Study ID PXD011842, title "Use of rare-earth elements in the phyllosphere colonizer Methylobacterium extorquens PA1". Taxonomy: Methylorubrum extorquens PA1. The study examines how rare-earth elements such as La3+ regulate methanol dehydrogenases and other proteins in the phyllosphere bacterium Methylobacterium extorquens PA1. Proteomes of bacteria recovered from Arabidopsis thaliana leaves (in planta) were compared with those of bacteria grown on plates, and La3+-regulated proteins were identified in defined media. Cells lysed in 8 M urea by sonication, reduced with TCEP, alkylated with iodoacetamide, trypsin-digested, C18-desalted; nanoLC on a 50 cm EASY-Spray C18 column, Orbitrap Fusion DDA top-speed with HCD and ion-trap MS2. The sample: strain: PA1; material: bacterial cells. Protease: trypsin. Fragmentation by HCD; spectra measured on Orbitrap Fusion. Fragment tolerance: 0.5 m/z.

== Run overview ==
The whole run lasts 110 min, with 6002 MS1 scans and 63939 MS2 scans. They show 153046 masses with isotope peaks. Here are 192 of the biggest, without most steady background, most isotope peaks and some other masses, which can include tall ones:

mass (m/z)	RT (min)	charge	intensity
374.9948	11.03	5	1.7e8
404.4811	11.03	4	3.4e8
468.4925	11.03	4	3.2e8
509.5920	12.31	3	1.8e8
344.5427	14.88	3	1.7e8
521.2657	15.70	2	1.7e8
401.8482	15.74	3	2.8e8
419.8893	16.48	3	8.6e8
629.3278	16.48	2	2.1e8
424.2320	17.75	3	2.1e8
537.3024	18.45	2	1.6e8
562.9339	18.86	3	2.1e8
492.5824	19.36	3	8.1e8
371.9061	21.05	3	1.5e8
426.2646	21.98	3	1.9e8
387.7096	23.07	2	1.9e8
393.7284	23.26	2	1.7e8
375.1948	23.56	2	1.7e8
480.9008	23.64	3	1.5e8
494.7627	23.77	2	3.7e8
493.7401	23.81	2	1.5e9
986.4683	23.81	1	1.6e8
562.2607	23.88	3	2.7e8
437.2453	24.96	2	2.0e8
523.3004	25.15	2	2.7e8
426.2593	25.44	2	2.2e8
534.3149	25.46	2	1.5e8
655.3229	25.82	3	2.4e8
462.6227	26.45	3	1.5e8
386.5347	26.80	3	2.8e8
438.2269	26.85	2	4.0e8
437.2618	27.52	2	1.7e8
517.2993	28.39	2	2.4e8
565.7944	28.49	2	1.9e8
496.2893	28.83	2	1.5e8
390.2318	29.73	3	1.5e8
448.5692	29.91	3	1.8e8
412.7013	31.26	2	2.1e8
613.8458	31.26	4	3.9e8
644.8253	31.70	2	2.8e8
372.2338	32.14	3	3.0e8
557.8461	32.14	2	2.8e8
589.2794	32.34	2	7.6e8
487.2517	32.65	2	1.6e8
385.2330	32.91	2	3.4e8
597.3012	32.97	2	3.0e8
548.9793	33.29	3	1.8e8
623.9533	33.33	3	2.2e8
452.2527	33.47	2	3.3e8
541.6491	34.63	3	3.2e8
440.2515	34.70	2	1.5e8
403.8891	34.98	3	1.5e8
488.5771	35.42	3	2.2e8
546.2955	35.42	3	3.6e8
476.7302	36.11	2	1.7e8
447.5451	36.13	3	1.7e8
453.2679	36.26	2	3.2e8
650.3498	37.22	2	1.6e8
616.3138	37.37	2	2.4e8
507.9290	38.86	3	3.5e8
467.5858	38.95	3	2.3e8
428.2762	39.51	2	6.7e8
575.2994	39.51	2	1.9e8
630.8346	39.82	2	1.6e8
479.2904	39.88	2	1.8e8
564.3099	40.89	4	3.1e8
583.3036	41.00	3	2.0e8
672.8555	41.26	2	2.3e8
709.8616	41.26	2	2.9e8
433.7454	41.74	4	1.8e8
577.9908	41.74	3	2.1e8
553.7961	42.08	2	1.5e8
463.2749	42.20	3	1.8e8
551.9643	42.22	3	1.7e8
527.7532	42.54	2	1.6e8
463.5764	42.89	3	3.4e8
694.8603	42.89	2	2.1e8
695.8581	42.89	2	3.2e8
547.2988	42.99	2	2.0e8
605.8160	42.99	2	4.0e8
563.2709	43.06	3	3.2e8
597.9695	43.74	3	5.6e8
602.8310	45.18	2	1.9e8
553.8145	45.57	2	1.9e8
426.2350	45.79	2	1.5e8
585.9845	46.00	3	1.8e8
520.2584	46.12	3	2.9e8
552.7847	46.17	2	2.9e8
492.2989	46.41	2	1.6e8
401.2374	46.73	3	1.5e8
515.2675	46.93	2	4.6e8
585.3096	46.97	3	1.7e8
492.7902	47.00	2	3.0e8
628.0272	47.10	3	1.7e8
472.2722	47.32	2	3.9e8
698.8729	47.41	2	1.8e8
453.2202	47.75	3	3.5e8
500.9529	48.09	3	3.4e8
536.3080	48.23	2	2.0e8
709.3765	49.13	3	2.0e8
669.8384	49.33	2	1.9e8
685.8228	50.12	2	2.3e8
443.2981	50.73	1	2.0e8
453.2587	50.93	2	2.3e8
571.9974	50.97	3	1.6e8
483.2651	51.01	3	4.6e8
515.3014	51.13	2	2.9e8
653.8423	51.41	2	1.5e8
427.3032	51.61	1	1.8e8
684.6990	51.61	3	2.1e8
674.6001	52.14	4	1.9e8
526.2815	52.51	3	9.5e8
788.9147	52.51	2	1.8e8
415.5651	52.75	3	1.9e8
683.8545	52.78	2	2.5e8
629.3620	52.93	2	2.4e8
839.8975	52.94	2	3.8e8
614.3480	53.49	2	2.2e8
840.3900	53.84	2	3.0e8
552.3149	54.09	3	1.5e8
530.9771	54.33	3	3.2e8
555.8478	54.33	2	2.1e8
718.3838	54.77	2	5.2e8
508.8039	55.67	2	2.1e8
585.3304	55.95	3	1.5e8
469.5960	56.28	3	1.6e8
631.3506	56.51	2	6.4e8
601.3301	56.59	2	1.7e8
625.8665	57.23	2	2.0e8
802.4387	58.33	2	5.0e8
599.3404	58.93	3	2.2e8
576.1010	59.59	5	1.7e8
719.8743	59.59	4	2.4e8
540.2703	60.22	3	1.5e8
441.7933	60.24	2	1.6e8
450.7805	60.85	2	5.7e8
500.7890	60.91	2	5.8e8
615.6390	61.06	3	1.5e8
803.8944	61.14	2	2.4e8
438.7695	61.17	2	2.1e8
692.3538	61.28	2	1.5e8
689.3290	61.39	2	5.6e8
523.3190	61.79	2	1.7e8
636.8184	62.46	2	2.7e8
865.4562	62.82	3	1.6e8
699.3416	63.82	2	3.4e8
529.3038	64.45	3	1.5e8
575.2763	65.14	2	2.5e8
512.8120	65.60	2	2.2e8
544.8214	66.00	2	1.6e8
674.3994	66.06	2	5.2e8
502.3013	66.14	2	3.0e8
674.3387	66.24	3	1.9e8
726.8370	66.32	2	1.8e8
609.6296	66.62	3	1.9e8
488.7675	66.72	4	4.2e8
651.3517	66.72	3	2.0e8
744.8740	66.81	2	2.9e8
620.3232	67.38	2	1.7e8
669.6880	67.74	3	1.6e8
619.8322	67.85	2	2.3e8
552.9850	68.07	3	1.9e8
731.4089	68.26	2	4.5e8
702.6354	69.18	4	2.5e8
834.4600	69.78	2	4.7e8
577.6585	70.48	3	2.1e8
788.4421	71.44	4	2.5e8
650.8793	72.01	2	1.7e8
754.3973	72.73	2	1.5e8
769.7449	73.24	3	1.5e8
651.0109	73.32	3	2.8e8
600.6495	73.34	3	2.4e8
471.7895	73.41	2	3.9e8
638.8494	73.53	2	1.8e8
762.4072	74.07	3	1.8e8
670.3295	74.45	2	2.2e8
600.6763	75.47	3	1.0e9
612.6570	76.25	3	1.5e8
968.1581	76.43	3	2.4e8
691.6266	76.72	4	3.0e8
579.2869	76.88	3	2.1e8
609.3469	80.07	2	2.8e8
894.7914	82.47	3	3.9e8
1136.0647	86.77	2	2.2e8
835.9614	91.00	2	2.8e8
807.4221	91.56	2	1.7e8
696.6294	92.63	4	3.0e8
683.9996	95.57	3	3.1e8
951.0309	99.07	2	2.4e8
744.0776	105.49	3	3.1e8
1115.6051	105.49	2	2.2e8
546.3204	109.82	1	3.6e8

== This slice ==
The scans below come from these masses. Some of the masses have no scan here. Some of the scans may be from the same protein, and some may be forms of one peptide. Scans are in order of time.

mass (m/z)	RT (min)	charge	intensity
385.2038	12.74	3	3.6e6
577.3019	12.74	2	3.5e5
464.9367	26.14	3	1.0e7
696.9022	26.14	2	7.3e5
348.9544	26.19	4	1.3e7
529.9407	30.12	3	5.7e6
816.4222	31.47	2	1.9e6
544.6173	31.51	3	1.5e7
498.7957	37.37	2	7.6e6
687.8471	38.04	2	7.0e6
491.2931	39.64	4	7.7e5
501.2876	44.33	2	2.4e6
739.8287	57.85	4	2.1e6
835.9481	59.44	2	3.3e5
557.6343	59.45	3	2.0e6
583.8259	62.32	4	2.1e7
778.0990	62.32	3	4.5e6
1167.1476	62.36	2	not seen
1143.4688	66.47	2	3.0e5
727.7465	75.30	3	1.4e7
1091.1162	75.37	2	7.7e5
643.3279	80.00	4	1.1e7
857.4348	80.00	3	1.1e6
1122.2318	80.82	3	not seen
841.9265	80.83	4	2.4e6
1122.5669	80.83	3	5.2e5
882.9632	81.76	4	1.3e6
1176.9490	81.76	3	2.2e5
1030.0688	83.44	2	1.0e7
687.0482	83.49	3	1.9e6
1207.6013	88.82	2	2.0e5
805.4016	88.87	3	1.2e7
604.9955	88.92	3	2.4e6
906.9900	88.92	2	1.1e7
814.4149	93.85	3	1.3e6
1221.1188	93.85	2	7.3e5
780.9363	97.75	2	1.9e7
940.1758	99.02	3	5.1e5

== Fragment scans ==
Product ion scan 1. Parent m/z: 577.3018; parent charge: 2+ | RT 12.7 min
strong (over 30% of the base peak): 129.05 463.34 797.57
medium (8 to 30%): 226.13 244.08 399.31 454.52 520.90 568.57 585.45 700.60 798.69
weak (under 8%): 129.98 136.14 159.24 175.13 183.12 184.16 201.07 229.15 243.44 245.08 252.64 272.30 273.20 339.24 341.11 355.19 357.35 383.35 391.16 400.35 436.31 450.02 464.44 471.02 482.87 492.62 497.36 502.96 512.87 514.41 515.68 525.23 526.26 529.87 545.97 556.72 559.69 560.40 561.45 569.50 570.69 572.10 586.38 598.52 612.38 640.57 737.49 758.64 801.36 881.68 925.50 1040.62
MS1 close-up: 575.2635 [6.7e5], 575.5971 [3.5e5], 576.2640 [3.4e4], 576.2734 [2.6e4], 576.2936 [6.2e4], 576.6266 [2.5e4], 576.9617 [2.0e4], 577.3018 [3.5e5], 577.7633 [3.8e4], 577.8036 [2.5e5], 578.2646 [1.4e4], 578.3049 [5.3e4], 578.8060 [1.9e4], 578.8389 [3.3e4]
Match: IDKPDANPQR [99%]
From: Translation initiation factor IF-2 (infB, B7KQJ8, Methylorubrum extorquens)
Matched peaks:
y1+ 175.13
b2+ 229.15
b3-H2O+ 339.24
b3+ 357.35
y7++ 399.31
b4+ 454.52
y8++ 463.34
y4+ 514.41
y9++ 520.90
prec-H2O++ 568.57
y5+ 585.45
y5+ isotope 586.38
b6+ 640.57
y6+ 700.60
y7+ 797.57
y7+ isotope 798.69
y8+ 925.50

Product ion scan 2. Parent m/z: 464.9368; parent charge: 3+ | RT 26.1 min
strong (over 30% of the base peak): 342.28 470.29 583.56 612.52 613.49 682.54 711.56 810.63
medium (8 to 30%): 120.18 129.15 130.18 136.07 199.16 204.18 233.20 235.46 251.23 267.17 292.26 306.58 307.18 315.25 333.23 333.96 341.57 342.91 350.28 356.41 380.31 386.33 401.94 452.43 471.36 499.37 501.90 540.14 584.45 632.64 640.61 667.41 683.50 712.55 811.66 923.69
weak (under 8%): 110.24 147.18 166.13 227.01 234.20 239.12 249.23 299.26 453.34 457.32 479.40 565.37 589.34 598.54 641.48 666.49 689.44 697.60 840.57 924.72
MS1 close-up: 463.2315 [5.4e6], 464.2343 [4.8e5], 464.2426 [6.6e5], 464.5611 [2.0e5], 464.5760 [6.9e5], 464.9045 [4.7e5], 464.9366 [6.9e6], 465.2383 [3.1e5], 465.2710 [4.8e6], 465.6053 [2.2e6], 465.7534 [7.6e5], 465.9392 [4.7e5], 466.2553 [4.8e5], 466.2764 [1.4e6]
Match: LLRNDVVIHEGK [99%]
From: Translation initiation factor IF-2 (infB, B7KQJ8, Methylorubrum extorquens)
Matched peaks:
imm H 110.24
y1+ 147.18
y2+ 204.18
b4++ 249.23
y5++ 292.26
y3-H2O+ 315.25
y3+ 333.23
b6++ 356.41
y4+ 470.29
y4+ isotope 471.36
b4-H2O+ 479.40
y5-H2O+ 565.37
y5+ 583.56
y5+ isotope 584.45
b5+ 612.52
b5+ isotope 613.49
y11++ 640.61
y6+ 682.54
y6+ isotope 683.50
b6+ 711.56
b6+ isotope 712.55
b7+ 810.63
b7+ isotope 811.66
b8+ 923.69
b8+ isotope 924.72

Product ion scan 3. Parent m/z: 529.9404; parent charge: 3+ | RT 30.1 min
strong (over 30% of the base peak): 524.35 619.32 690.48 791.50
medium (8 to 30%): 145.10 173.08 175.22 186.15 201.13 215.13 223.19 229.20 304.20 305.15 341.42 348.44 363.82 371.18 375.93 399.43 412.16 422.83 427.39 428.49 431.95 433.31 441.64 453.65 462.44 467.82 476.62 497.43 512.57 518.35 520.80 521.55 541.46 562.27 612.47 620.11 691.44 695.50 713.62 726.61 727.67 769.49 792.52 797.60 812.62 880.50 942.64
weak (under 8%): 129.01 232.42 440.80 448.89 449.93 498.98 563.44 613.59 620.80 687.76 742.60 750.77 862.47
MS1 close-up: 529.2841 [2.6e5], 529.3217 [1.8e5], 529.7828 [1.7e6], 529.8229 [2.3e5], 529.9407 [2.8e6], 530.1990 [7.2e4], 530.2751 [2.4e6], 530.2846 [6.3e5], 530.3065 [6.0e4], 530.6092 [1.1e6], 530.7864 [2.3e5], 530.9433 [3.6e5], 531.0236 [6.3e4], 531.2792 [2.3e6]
Match: GRLTIANATAGEEER [99%]
From: Translation initiation factor IF-2 (infB, B7KQJ8, Methylorubrum extorquens)
Matched peaks:
y1+ 175.22
y2+ 304.20
b7++ 363.82
b8++ 399.43
b4+ 428.49
y8++ 431.95
y3+ 433.31
b9-H2O++ 440.80
b10-H2O++ 476.62
b5+ 541.46
y4+ 562.27
b6+ 612.47
b6+ isotope 613.59
y5+ 619.32
y6+ 690.48
y6+ isotope 691.44
b7+ 726.61
b7+ isotope 727.67
y7+ 791.50
y7+ isotope 792.52
b8+ 797.60
y8+ 862.47

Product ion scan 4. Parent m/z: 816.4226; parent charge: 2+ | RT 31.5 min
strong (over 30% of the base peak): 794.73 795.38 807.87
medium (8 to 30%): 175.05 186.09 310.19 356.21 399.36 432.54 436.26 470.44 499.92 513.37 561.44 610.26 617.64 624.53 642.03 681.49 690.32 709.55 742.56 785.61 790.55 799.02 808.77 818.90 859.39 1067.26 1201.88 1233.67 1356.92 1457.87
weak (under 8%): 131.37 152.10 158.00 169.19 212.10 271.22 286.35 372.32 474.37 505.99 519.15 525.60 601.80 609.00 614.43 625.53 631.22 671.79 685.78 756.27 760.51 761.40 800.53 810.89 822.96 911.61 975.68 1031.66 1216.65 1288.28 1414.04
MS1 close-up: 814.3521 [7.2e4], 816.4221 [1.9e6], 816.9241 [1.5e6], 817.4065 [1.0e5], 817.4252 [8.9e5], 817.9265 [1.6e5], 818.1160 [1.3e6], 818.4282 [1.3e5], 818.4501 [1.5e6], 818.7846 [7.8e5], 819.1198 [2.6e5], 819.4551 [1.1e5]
Match: LTIANATAGEEERTR [99%]
From: Translation initiation factor IF-2 (infB, B7KQJ8, Methylorubrum extorquens)
Matched peaks:
y1+ 175.05
b3-H2O+ 310.19
b4+ 399.36
y3+ 432.54
y8++ 474.37
b5+ 513.37
y4+ 561.44
y11++ 617.64
y5+ 690.32
y13++ 709.55
a9+ 785.61
b9-H2O+ 795.38
prec-H2O++ 807.87
y7-NH3+ 859.39
y9-NH3+ 1031.66
y11-NH3+ 1216.65
y11+ 1233.67
b13+ 1356.92
b14+ 1457.87

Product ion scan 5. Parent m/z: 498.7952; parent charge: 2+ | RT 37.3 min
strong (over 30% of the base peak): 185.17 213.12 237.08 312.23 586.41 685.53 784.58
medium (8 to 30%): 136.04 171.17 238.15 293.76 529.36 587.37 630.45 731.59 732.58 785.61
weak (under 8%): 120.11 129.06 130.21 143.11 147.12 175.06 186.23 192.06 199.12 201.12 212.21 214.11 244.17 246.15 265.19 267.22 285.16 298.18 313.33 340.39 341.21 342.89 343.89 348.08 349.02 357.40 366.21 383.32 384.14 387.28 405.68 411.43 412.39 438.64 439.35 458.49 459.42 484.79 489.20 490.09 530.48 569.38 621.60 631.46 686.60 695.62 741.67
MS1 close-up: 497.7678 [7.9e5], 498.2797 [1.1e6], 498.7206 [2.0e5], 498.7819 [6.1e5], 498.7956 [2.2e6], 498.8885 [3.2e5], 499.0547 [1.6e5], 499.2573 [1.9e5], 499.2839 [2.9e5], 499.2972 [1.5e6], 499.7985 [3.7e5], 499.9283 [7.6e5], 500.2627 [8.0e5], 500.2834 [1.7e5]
Match: VIVVPNEAR [99%]
From: Translation initiation factor IF-2 (infB, B7KQJ8, Methylorubrum extorquens)
Matched peaks:
y1+ 175.06
a2+ 185.17
b2+ 213.12
y2+ 246.15
y5++ 293.76
b3+ 312.23
b4+ 411.43
y4+ 489.20
y5+ 586.41
y5+ isotope 587.37
y6+ 685.53
y6+ isotope 686.60
y7+ 784.58
y7+ isotope 785.61

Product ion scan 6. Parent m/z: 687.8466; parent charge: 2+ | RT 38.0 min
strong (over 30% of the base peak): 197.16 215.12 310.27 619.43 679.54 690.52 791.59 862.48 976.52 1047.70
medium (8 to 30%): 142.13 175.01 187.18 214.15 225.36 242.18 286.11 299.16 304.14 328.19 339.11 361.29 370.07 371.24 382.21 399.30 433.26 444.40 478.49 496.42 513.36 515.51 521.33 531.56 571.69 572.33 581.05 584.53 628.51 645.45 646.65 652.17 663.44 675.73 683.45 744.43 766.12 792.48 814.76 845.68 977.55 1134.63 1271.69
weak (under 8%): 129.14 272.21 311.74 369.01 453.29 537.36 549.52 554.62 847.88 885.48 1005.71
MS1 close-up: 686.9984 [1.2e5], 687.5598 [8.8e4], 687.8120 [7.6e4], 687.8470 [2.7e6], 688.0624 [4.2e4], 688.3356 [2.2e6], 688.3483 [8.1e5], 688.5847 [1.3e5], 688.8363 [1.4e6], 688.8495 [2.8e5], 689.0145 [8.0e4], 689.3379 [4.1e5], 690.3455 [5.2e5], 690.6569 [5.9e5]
Compared with scan 3, this peptide measures about 213.12 Da lighter. The peaks in common include scan 3's y1+, y2+, y3+, y5+, y6+, y7+ and y8+. Moved by the same mass: scan 3's b4+ to 215.12 (b2+ here), b5+ to 328.19 (b3+ here), b6+ to 399.30 (b4+ here), b7+ to 513.36 (b5+ here), b8+ to 584.53 (b6+ here).
Match: LTIANATAGEEER [99%]
From: Translation initiation factor IF-2 (infB, B7KQJ8, Methylorubrum extorquens)
Matched peaks:
y1+ 175.01
a2+ 187.18
b2-H2O+ 197.16
b2+ 215.12
y2+ 304.14
b3-H2O+ 310.27
b3+ 328.19
a4+ 371.24
b4+ 399.30
y3+ 433.26
b5-NH3+ 496.42
b5+ 513.36
y11++ 581.05
b6+ 584.53
y5+ 619.43
y6+ 690.52
y7+ 791.59
y7+ isotope 792.48
y8+ 862.48
y9+ 976.52
y9+ isotope 977.55
y10+ 1047.70

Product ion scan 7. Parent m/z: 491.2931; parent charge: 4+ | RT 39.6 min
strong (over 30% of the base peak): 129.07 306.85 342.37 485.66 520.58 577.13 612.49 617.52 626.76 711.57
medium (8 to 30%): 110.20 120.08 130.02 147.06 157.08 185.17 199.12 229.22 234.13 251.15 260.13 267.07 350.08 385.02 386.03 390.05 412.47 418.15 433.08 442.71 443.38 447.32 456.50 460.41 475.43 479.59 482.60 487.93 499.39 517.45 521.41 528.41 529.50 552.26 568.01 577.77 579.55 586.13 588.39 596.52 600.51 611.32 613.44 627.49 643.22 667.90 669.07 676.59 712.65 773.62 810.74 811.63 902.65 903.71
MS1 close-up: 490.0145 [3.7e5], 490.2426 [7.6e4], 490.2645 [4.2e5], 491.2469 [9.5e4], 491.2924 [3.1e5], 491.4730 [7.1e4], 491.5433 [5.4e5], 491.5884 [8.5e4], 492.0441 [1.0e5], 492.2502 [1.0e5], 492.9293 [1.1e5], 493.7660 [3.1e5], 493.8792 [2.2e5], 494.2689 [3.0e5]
Relative to scan 2, this peptide measures about 569.35 Da heavier. Recurring here: that scan's b5+ and b6+. Moved by the same mass, divided by the ion's charge: that scan's y2+ to 773.62 (y7+ here), y3+ to 902.65 (y8+ here), y5++ to 577.13 (y10++ here).
Match: LLRNDVVIHEGKLSQLK [99%]
From: Translation initiation factor IF-2 (infB, B7KQJ8, Methylorubrum extorquens)
Matched peaks:
imm H 110.20
b5++ 306.85
y4+ 475.43
y9++ 520.58
y10++ 577.13
y5+ 588.39
b5+ 612.49
b5+ isotope 613.44
y16+++ or y11-H2O++ 617.52
y11++ 626.76
b6+ 711.57
b6+ isotope 712.65
y7+ 773.62
y8+ 902.65
y8+ isotope 903.71

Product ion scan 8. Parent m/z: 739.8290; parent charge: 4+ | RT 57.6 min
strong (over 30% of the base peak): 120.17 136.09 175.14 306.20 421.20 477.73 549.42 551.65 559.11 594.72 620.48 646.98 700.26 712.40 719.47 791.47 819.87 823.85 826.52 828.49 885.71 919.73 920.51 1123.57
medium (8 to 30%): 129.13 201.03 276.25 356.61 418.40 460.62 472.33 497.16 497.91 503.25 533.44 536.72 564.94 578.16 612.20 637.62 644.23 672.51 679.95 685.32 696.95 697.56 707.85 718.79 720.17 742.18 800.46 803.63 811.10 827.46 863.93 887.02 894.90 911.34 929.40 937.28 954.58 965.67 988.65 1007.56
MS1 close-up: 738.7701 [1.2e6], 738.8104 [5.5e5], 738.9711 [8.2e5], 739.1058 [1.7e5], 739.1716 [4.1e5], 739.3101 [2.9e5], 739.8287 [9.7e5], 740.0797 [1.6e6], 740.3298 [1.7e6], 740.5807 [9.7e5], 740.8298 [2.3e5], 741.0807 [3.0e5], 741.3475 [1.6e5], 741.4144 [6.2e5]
Match: LKDDAKEVTAGYEC(cam)GMSFQNYQDMR [99%]
From: Translation initiation factor IF-2 (infB, B7KQJ8, Methylorubrum extorquens)
Matched peaks:
imm F 120.17
imm Y 136.09
y1+ 175.14
y2+ 306.20
y3+ 421.20
b4+ 472.33
y7++ 477.73
y4+ 549.42
b11++ 564.94
b12-H2O++ 637.62
y5+ 712.40
b7+ 800.46
b21+++ 803.63
b15++ 819.87
y6+ 826.52
y6+ isotope 827.46
y7+ 954.58

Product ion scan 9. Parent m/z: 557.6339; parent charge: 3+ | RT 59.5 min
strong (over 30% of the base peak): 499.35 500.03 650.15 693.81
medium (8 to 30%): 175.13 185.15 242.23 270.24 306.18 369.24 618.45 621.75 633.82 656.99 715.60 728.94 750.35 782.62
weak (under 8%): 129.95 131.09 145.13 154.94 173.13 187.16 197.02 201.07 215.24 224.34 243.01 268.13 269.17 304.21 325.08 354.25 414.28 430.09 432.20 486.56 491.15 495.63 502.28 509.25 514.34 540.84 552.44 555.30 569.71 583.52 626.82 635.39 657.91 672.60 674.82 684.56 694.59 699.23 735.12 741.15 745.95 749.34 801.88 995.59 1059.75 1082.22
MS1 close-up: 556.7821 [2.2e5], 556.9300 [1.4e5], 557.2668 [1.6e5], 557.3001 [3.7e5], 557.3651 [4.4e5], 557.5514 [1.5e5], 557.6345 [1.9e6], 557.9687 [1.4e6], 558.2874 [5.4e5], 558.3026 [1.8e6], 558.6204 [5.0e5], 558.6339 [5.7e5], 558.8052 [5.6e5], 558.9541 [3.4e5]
Match: ATLSGMLPPTLREER [99%]
From: Translation initiation factor IF-2 (infB, B7KQJ8, Methylorubrum extorquens)
Matched peaks:
a2+ 145.13
b2+ 173.13
y1+ 175.13
y2+ 304.21
y8++ 499.35
y10++ 621.75
y11++ 650.15
y12++ 693.81
y13++ 750.35

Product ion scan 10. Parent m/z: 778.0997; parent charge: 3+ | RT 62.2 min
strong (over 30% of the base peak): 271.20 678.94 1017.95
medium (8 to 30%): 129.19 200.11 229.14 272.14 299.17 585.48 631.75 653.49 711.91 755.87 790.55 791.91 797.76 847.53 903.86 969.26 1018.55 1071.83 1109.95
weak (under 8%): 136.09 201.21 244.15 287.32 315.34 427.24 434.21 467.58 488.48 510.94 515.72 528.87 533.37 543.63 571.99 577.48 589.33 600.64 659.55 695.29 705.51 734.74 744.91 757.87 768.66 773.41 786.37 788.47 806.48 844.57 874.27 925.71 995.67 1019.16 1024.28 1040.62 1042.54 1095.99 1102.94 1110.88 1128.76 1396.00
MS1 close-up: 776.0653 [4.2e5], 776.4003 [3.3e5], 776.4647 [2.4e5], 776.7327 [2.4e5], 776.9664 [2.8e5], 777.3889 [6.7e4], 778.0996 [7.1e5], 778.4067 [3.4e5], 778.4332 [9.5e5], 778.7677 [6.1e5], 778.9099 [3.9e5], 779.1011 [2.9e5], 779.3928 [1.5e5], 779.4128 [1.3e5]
Match: AAGVPMIIAINKIDKPDANPQR [98%]
From: Translation initiation factor IF-2 (infB, B7KQJ8, Methylorubrum extorquens)
Matched peaks:
b3+ 200.11
a4+ 271.20
b4+ 299.17
y5+ 585.48
y18+++ 678.94
y19+++ 711.91
b15++ 768.66
y14++ 790.55
b9-H2O+ 806.48
y16++ 903.86
y8+ 925.71
y17++ 969.26
y18++ 1017.95
y9+ 1040.62
y20++ 1095.99
y12+ 1396.00

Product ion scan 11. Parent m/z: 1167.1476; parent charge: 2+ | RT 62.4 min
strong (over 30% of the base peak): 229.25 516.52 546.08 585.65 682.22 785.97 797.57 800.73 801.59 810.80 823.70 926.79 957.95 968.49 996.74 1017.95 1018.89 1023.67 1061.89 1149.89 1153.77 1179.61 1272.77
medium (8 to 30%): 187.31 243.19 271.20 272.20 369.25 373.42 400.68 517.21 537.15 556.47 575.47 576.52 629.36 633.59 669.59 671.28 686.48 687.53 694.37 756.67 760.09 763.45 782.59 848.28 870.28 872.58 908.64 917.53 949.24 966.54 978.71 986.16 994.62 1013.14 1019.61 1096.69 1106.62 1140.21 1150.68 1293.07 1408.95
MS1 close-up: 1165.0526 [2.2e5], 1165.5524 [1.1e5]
Match: unknown

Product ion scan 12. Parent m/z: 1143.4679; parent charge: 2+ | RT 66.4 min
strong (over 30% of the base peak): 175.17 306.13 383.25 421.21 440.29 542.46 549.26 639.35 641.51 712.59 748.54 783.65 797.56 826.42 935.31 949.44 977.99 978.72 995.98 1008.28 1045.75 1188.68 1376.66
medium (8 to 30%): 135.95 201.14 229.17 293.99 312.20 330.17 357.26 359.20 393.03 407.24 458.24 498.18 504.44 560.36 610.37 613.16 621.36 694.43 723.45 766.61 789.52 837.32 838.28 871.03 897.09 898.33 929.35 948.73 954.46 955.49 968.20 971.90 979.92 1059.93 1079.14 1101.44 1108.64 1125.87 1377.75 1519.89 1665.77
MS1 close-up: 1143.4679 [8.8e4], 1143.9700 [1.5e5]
Compared with scan 8, the neutral mass is about 670.37 Da lighter. Recurring here: that scan's y1+, y2+, y3+, y4+, y6+ and y7+.
Match: EVTAGYEC(cam)GMSFQNYQDMR [99%]
From: Translation initiation factor IF-2 (infB, B7KQJ8, Methylorubrum extorquens)
Matched peaks:
y1+ 175.17
a2+ 201.14
b2+ 229.17
y2+ 306.13
b3-H2O+ 312.20
b3+ 330.17
b4-H2O+ 383.25
y3+ 421.21
b5-H2O+ 440.29
b5+ 458.24
y4+ 549.26
b6+ 621.36
y5-H2O+ 694.43
y6+ 826.42
b9-H2O+ 949.44
y7+ 954.46
y18++ 1079.14
y8+ 1101.44
y9+ 1188.68
y11+ 1376.66
y11+ isotope 1377.75
y13+ 1665.77

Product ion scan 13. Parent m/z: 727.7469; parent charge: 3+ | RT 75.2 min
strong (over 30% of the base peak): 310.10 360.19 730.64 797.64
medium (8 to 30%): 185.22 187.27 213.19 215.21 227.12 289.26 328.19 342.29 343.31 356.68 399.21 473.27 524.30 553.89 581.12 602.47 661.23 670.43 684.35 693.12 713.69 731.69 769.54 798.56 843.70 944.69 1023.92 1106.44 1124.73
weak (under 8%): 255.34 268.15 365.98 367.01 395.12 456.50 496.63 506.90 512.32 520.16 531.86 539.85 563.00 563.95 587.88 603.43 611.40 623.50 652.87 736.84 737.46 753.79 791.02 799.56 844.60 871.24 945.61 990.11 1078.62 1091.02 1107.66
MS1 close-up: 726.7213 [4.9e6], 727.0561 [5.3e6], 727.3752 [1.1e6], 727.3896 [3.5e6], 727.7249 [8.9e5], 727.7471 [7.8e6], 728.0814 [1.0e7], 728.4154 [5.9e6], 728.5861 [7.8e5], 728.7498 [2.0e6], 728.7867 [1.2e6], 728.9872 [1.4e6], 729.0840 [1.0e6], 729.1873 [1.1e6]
Match: IVRDVTIPETITIQELANR [99%]
From: Translation initiation factor IF-2 (infB, B7KQJ8, Methylorubrum extorquens)
Matched peaks:
a2+ or b3++ 185.22
b2+ 213.19
y2+ 289.26
y3-H2O+ 342.29
y3+ 360.19
y6++ 365.98
b10-H2O++ 553.89
b10++ 563.00
y5+ 602.47
y5+ isotope 603.43
b12-H2O++ 661.23
y12++ 693.12
y6+ 730.64
y6+ isotope 731.69
a7+ 769.54
b7+ 797.64
b7+ isotope 798.56
y7+ 843.70
y7+ isotope 844.60
y8+ 944.69
y8+ isotope 945.61
b9+ 1023.92
b10+ 1124.73

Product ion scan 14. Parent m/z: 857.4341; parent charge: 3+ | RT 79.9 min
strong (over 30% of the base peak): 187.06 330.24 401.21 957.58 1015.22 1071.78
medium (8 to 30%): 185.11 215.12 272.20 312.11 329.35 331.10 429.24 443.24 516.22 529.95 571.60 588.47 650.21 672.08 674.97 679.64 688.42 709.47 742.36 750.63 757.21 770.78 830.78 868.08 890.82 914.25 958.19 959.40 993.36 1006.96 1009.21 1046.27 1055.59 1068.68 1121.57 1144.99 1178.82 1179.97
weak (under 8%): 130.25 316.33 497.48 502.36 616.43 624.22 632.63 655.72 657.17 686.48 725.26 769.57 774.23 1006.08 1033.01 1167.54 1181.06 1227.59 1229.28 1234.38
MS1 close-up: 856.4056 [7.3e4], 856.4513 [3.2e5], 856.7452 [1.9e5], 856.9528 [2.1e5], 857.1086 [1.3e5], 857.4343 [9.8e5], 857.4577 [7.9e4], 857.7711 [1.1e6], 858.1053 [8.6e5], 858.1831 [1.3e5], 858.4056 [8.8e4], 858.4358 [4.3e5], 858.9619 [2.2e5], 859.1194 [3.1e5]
Match: ITDVIDSDTAQLIAEEMGHTVRR [99%]
From: Translation initiation factor IF-2 (infB, B7KQJ8, Methylorubrum extorquens)
Matched peaks:
a2+ 187.06
b2+ 215.12
b3-H2O+ 312.11
b3+ 330.24
a4+ 401.21
b4+ 429.24
y15+++ or b11-H2O++ 571.60
b6+ 657.17
y6+ 725.26
y13++ 770.78
y16++ 914.25
y17++ 957.58
y18-H2O++ 1006.08
y18++ 1015.22
y19++ 1071.78
y10-H2O+ 1167.54
y21++ 1178.82
y22++ 1229.28

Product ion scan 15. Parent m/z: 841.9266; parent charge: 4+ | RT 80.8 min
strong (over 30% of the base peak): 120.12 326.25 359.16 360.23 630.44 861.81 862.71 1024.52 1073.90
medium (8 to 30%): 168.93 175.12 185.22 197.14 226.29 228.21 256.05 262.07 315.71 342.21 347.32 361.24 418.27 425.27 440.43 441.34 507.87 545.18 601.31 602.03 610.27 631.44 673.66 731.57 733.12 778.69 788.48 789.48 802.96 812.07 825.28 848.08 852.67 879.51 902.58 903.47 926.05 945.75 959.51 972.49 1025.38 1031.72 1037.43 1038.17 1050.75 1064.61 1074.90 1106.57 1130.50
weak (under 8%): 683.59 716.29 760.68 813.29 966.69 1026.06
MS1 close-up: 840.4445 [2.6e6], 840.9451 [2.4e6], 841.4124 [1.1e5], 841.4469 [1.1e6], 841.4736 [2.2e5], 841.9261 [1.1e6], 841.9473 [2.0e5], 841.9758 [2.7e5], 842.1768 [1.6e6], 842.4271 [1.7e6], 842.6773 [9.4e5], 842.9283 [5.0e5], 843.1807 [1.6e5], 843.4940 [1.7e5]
Match: ALIDDTGKHVPYAGPSVPVEVLGFNGTPDAGDR [99%]
From: Translation initiation factor IF-2 (infB, B7KQJ8, Methylorubrum extorquens)
Matched peaks:
imm F 120.12
y1+ 175.12
b2+ 185.22
y3+ 347.32
y4+ 418.27
y6+ 630.44
y6+ isotope 631.44
b21+++ 716.29
y7+ 731.57
y8+ 788.48
y8+ isotope 789.48
b16++ 812.07
b17-H2O++ 852.67
b17++ 861.81
y9+ 902.58
y9+ isotope 903.47
b19++ 959.51
b20++ 1024.52
b31+++ 1026.06
b10+ 1050.75
b32+++ or b21-H2O++ 1064.61
b21++ 1073.90
y11+ 1106.57
b22++ 1130.50

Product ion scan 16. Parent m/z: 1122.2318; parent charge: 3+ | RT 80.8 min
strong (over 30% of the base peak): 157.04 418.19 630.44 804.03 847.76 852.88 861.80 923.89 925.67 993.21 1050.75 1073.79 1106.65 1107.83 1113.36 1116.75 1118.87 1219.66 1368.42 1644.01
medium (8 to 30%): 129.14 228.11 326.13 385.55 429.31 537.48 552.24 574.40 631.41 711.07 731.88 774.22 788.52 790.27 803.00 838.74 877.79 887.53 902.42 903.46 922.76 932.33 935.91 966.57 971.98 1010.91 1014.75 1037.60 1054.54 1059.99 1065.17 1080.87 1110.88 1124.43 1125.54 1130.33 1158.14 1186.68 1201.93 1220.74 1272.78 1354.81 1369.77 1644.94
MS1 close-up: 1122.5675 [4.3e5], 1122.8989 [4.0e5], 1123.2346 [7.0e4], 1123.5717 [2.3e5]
The same neutral mass as scan 15, at another charge and at about the same time. The peaks in common include scan 15's b17++, b21++, b22++, y4+, y6+, y8+, y9+ and y11+.
Match: ALIDDTGKHVPYAGPSVPVEVLGFNGTPDAGDR [90%]
From: Translation initiation factor IF-2 (infB, B7KQJ8, Methylorubrum extorquens)
Matched peaks:
a2+ or y1-H2O+ 157.04
y4+ 418.19
b11++ 574.40
y6+ 630.44
y6+ isotope 631.41
y15++ 774.22
y8+ 788.52
b16-H2O++ 803.00
b17++ 861.80
y9+ 902.42
y9+ isotope 903.46
b10+ 1050.75
b21++ 1073.79
y11+ 1106.65
y11+ isotope 1107.83
b22++ 1130.33
y23++ 1158.14
y12+ 1219.66
y12+ isotope 1220.74
b27++ 1368.42
y16+ 1644.01
y16+ isotope 1644.94

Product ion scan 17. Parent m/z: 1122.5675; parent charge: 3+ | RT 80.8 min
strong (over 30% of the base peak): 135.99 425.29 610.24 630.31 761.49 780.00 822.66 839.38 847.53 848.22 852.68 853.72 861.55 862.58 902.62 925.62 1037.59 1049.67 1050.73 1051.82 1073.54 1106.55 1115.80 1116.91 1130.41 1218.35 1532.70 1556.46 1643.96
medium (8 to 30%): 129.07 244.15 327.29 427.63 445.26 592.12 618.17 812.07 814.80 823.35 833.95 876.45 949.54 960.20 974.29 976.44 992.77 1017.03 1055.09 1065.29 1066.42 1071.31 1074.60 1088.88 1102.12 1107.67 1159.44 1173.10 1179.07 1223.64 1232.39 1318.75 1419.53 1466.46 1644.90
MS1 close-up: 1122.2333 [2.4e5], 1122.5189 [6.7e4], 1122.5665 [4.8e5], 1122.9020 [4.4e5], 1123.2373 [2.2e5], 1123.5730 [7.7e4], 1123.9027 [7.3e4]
Match: ALIDDTGKHVPYAGPSVPVEVLGFNGTPDAGDR at M+1 [90%]
From: Translation initiation factor IF-2 (infB, B7KQJ8, Methylorubrum extorquens)
Matched peaks:
imm Y 135.99
y6+ 630.31
b16++ 812.07
b8+ 814.80
y16++ 822.66
b17-H2O++ 852.68
b17++ 861.55
y9+ 902.62
y20++ 992.77
y10+ 1049.67
b21++ 1073.54
y11+ 1106.55
y11+ isotope 1107.67
b22++ 1130.41
b24-H2O++ or b24-NH3++ 1223.64
b24++ 1232.39
y13+ 1318.75
y28++ 1419.53
y16+ 1643.96
y16+ isotope 1644.90

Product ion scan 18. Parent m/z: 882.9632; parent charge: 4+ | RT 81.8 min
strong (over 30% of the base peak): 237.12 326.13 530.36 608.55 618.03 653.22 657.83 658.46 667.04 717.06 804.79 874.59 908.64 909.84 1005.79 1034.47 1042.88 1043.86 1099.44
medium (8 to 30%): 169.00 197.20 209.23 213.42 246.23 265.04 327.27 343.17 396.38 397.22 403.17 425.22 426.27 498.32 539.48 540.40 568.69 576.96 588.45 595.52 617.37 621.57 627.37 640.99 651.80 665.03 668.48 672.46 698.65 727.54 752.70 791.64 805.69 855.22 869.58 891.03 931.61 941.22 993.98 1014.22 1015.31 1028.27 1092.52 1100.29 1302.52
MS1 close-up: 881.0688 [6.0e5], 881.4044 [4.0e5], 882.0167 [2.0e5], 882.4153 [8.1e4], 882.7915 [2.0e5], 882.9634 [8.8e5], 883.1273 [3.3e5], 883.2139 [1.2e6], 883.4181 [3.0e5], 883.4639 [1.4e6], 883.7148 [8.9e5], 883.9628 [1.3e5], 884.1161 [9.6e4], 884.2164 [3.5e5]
Match: HVPYAGPSVPVEVLGFNGTPDAGDRVIVVPNEAR [90%]
From: Translation initiation factor IF-2 (infB, B7KQJ8, Methylorubrum extorquens)
Matched peaks:
a2+ 209.23
b2+ 237.12
y2+ 246.23
a5+ 540.40
y10++ 576.96
b12++ 617.37
b13++ 667.04
y6-NH3+ 668.48
y13++ 698.65
y15++ 804.79
y16++ 855.22
b9+ 908.64
b9+ isotope 909.84
b10+ 1005.79
y19++ 1014.22
y20++ 1042.88
y21++ 1099.44
y25-H2O++ 1302.52

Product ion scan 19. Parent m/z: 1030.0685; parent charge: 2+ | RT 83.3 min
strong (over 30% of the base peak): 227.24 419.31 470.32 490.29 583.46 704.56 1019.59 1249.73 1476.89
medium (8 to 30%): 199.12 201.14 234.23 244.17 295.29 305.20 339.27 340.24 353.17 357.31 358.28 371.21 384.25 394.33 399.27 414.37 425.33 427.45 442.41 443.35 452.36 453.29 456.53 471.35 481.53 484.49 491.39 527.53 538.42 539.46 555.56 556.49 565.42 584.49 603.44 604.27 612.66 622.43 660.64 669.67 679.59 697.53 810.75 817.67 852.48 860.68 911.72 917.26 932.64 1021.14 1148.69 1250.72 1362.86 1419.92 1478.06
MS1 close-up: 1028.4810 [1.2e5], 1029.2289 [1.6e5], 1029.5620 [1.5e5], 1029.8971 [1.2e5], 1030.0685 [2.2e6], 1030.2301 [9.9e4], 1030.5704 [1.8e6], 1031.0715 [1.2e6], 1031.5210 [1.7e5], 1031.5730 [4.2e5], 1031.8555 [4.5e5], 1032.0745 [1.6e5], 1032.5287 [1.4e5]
Match: ILLSGVGGITESDITLANASK [99%]
From: Translation initiation factor IF-2 (infB, B7KQJ8, Methylorubrum extorquens)
Matched peaks:
b2+ 227.24
y2+ 234.23
y3+ 305.20
b3+ 340.24
y4+ 419.31
b4+ 427.45
b5+ 484.49
y5+ 490.29
y5+ isotope 491.39
a6+ 555.56
b6-H2O+ 565.42
b6+ 583.46
b6+ isotope 584.49
y6+ 603.44
y6+ isotope 604.27
b7-H2O+ 622.43
b8-H2O+ 679.59
b8+ 697.53
y7+ 704.56
b9+ 810.75
y8+ 817.67
y18++ 860.68
b10+ 911.72
y19++ 917.26
y9+ 932.64
y10+ 1019.59
prec-H2O++ 1021.14
y11+ 1148.69
y12+ 1249.73
y12+ isotope 1250.72
y13+ 1362.86
y14+ 1419.92
y15+ 1476.89
y15+ isotope 1478.06

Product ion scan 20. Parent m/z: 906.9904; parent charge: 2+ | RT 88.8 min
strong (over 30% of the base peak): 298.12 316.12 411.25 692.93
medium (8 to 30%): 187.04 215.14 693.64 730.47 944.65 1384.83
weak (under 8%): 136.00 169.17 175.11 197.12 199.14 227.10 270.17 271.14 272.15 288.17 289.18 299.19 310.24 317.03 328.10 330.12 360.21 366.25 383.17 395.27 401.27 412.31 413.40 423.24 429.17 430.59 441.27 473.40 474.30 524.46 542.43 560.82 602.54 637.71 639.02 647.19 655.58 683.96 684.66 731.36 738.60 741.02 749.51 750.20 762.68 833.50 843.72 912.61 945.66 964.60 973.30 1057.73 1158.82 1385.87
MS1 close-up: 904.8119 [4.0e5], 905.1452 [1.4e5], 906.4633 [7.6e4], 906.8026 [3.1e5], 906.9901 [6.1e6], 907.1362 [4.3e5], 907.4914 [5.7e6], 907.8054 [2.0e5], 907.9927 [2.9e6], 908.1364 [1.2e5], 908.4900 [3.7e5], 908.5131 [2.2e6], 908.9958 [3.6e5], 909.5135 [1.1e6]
Relative to scan 13, the neutral mass is about 368.25 Da lighter. The peaks in common include that scan's y2+, y3+, y5+, y6+, y7+, y8+ and y12++. Shifted by that mass: scan 13's b7+ to 429.17 (b4+ here), b9+ to 655.58 (b6+ here).
Match: DVTIPETITIQELANR [99%]
From: Translation initiation factor IF-2 (infB, B7KQJ8, Methylorubrum extorquens)
Matched peaks:
y1+ 175.11
a2+ 187.04
b2-H2O+ 197.12
b2+ 215.14
y2-H2O+ 271.14
a3+ 288.17
y2+ 289.18
b3-H2O+ 298.12
b3+ 316.12
y3+ 360.21
a4+ 401.27
b4-H2O+ 411.25
b4-H2O+ isotope 412.31
b4+ 429.17
y4+ 473.40
y4+ isotope 474.30
y5+ 602.54
b6+ 655.58
y12++ 692.93
y6+ 730.47
y6+ isotope 731.36
y13++ 749.51
y7+ 843.72
y8+ 944.65
y8+ isotope 945.66
y9+ 1057.73
y10+ 1158.82
y12+ 1384.83
y12+ isotope 1385.87

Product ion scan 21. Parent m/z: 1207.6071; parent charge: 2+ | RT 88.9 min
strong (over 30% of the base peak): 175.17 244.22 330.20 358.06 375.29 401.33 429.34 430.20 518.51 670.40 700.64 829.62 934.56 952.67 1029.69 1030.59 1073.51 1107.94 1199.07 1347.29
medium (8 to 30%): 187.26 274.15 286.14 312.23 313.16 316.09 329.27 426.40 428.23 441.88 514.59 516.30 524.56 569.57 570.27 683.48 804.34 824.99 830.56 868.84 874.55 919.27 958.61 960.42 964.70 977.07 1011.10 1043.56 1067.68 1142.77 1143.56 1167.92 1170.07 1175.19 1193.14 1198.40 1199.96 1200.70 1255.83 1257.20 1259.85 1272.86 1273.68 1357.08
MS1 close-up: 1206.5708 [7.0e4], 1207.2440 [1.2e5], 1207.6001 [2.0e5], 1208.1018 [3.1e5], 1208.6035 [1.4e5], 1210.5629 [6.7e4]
Relative to scan 14, this peptide measures about 156.08 Da lighter. Recurring here: that scan's b3+ and b4+. Moved by the same mass: that scan's y6+ to 569.57 (y5+ here).
Match: ITDVIDSDTAQLIAEEMGHTVR [90%]
From: Translation initiation factor IF-2 (infB, B7KQJ8, Methylorubrum extorquens)
Matched peaks:
y1+ 175.17
a2+ 187.26
y2+ 274.15
b3-H2O+ 312.23
b3+ 330.20
y3+ 375.29
a4+ 401.33
b4+ 429.34
b5-H2O+ 524.56
y5+ 569.57
y6-NH3+ or y12-H2O++ 683.48
y6+ 700.64
y7+ 829.62
y7+ isotope 830.56
y8+ 958.61
b9+ 960.42
y9+ 1029.69
y9+ isotope 1030.59
y10+ 1142.77
prec-H2O++ 1199.07
y11+ 1255.83
b12+ 1272.86

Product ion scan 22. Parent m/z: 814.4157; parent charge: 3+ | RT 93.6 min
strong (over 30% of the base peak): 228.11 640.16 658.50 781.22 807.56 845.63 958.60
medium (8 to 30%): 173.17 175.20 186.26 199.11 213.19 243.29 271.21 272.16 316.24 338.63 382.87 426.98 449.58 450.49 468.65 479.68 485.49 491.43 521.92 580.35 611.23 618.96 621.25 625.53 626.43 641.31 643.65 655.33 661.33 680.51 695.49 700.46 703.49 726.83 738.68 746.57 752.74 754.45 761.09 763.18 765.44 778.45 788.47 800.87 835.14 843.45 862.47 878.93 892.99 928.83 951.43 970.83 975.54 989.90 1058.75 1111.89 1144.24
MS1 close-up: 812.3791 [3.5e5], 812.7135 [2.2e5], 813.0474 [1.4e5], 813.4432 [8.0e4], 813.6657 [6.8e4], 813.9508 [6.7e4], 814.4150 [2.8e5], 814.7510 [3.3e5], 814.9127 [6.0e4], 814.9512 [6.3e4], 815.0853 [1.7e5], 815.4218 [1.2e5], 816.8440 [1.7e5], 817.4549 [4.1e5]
Match: GDVQGSVEAINGALTALGNDEVGVR [90%]
From: Translation initiation factor IF-2 (infB, B7KQJ8, Methylorubrum extorquens)
Matched peaks:
b2+ 173.17
y1+ 175.20
b8-H2O+ 754.45
y7+ 788.47
b9+ 843.45
y8+ 845.63
y9+ 958.60

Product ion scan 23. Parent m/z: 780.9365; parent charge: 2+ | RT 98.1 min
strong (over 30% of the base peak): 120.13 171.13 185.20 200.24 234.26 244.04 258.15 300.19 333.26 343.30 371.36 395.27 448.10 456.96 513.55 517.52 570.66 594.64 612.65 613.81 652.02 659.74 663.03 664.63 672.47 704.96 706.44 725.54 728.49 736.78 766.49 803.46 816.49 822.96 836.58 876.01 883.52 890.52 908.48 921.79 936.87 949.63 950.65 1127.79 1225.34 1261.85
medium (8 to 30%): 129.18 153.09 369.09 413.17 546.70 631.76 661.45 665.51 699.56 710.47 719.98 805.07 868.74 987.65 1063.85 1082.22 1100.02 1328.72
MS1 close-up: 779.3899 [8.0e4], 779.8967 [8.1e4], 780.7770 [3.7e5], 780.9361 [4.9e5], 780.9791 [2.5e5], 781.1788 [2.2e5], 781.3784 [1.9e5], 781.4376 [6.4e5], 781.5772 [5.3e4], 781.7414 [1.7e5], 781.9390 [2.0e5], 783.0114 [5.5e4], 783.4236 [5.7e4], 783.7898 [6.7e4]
Match: LGEAQILQIFDVSK [99%]
From: Translation initiation factor IF-2 (infB, B7KQJ8, Methylorubrum extorquens)
Matched peaks:
imm F 120.13
y1-H2O+ 129.18
b2-H2O+ 153.09
b2+ 171.13
y2+ 234.26
b3+ 300.19
y3+ 333.26
a4+ 343.30
b4+ 371.36
y11++ 631.76
b7+ 725.54
y7+ 836.58
y8+ 949.63
y8+ isotope 950.65
y11+ 1261.85

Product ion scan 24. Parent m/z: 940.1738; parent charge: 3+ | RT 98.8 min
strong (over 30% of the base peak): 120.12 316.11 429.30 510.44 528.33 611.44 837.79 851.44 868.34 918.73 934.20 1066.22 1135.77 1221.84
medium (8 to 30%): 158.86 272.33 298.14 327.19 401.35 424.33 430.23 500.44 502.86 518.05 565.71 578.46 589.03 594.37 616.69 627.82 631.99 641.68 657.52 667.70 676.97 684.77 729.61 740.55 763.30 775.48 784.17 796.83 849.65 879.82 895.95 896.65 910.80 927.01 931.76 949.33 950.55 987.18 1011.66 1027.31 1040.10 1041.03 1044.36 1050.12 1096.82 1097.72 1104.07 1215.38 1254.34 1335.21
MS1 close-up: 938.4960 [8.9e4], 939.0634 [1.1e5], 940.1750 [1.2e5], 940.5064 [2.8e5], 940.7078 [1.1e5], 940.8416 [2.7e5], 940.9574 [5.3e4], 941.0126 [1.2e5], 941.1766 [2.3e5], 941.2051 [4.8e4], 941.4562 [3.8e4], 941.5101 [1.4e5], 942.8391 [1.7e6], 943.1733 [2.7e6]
Match: VTDIVVIVVAADDGVMPQTVEAIQHAK [90%]
From: Translation initiation factor IF-2 (infB, B7KQJ8, Methylorubrum extorquens)
Matched peaks:
b3-H2O+ 298.14
b3+ 316.11
b4+ 429.30
b4+ isotope 430.23
b5-H2O+ 510.44
b5+ 528.33
y5-H2O+ 578.46
y11++ 611.44
y12++ 676.97
b14++ 684.77
b7+ 740.55
y17-H2O++ 896.65
prec-H2O+++ 934.20
y20++ 1040.10
y21++ 1096.82
y11+ 1221.84

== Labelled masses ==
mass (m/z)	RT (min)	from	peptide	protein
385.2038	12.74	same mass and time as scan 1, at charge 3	IDKPDANPQR	infB
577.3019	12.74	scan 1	IDKPDANPQR	infB
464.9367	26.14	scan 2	LLRNDVVIHEGK	infB
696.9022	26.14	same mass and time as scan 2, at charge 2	LLRNDVVIHEGK	infB
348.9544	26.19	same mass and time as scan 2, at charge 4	LLRNDVVIHEGK	infB
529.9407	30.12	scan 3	GRLTIANATAGEEER	infB
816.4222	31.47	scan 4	LTIANATAGEEERTR	infB
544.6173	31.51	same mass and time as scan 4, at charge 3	LTIANATAGEEERTR	infB
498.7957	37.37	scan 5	VIVVPNEAR	infB
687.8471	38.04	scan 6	LTIANATAGEEER	infB
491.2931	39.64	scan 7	LLRNDVVIHEGKLSQLK	infB
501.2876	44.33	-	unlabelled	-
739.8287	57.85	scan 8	LKDDAKEVTAGYEC(cam)GMSFQNYQDMR	infB
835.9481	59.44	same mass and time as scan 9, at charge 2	ATLSGMLPPTLREER	infB
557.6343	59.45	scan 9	ATLSGMLPPTLREER	infB
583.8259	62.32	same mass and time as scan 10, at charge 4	AAGVPMIIAINKIDKPDANPQR	infB
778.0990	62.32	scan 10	AAGVPMIIAINKIDKPDANPQR	infB
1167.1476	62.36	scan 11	unlabelled	-
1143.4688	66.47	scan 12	EVTAGYEC(cam)GMSFQNYQDMR	infB
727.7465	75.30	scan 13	IVRDVTIPETITIQELANR	infB
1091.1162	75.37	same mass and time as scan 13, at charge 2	IVRDVTIPETITIQELANR	infB
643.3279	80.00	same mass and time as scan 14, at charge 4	ITDVIDSDTAQLIAEEMGHTVRR	infB
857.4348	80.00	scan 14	ITDVIDSDTAQLIAEEMGHTVRR	infB
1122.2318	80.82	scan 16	ALIDDTGKHVPYAGPSVPVEVLGFNGTPDAGDR	infB
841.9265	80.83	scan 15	ALIDDTGKHVPYAGPSVPVEVLGFNGTPDAGDR	infB
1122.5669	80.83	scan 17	ALIDDTGKHVPYAGPSVPVEVLGFNGTPDAGDR at M+1	infB
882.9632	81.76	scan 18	HVPYAGPSVPVEVLGFNGTPDAGDRVIVVPNEAR	infB
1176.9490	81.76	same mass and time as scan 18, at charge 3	HVPYAGPSVPVEVLGFNGTPDAGDRVIVVPNEAR	infB
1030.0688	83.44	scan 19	ILLSGVGGITESDITLANASK	infB
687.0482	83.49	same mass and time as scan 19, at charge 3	ILLSGVGGITESDITLANASK	infB
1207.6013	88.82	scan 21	ITDVIDSDTAQLIAEEMGHTVR	infB
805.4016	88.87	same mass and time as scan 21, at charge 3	ITDVIDSDTAQLIAEEMGHTVR	infB
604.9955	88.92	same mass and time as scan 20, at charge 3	DVTIPETITIQELANR	infB
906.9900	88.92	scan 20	DVTIPETITIQELANR	infB
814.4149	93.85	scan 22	GDVQGSVEAINGALTALGNDEVGVR	infB
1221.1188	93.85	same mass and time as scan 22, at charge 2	GDVQGSVEAINGALTALGNDEVGVR	infB
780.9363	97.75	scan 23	LGEAQILQIFDVSK	infB
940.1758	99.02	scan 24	VTDIVVIVVAADDGVMPQTVEAIQHAK	infB

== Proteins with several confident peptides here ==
- Scans 1, 2, 3, 4, 5, 6, 7, 8, 9, 10, 12, 13, 14, 15, 16, 17, 18, 19, 20, 21, 22, 23 and 24: 21 peptides of Translation initiation factor IF-2 (infB, B7KQJ8, Methylorubrum extorquens). These scans cover residues 361-377, 401-419, 440-462, 558-606, 705-746, 795-840, 880-908, 930-946 and 948-972 of its 989 residues.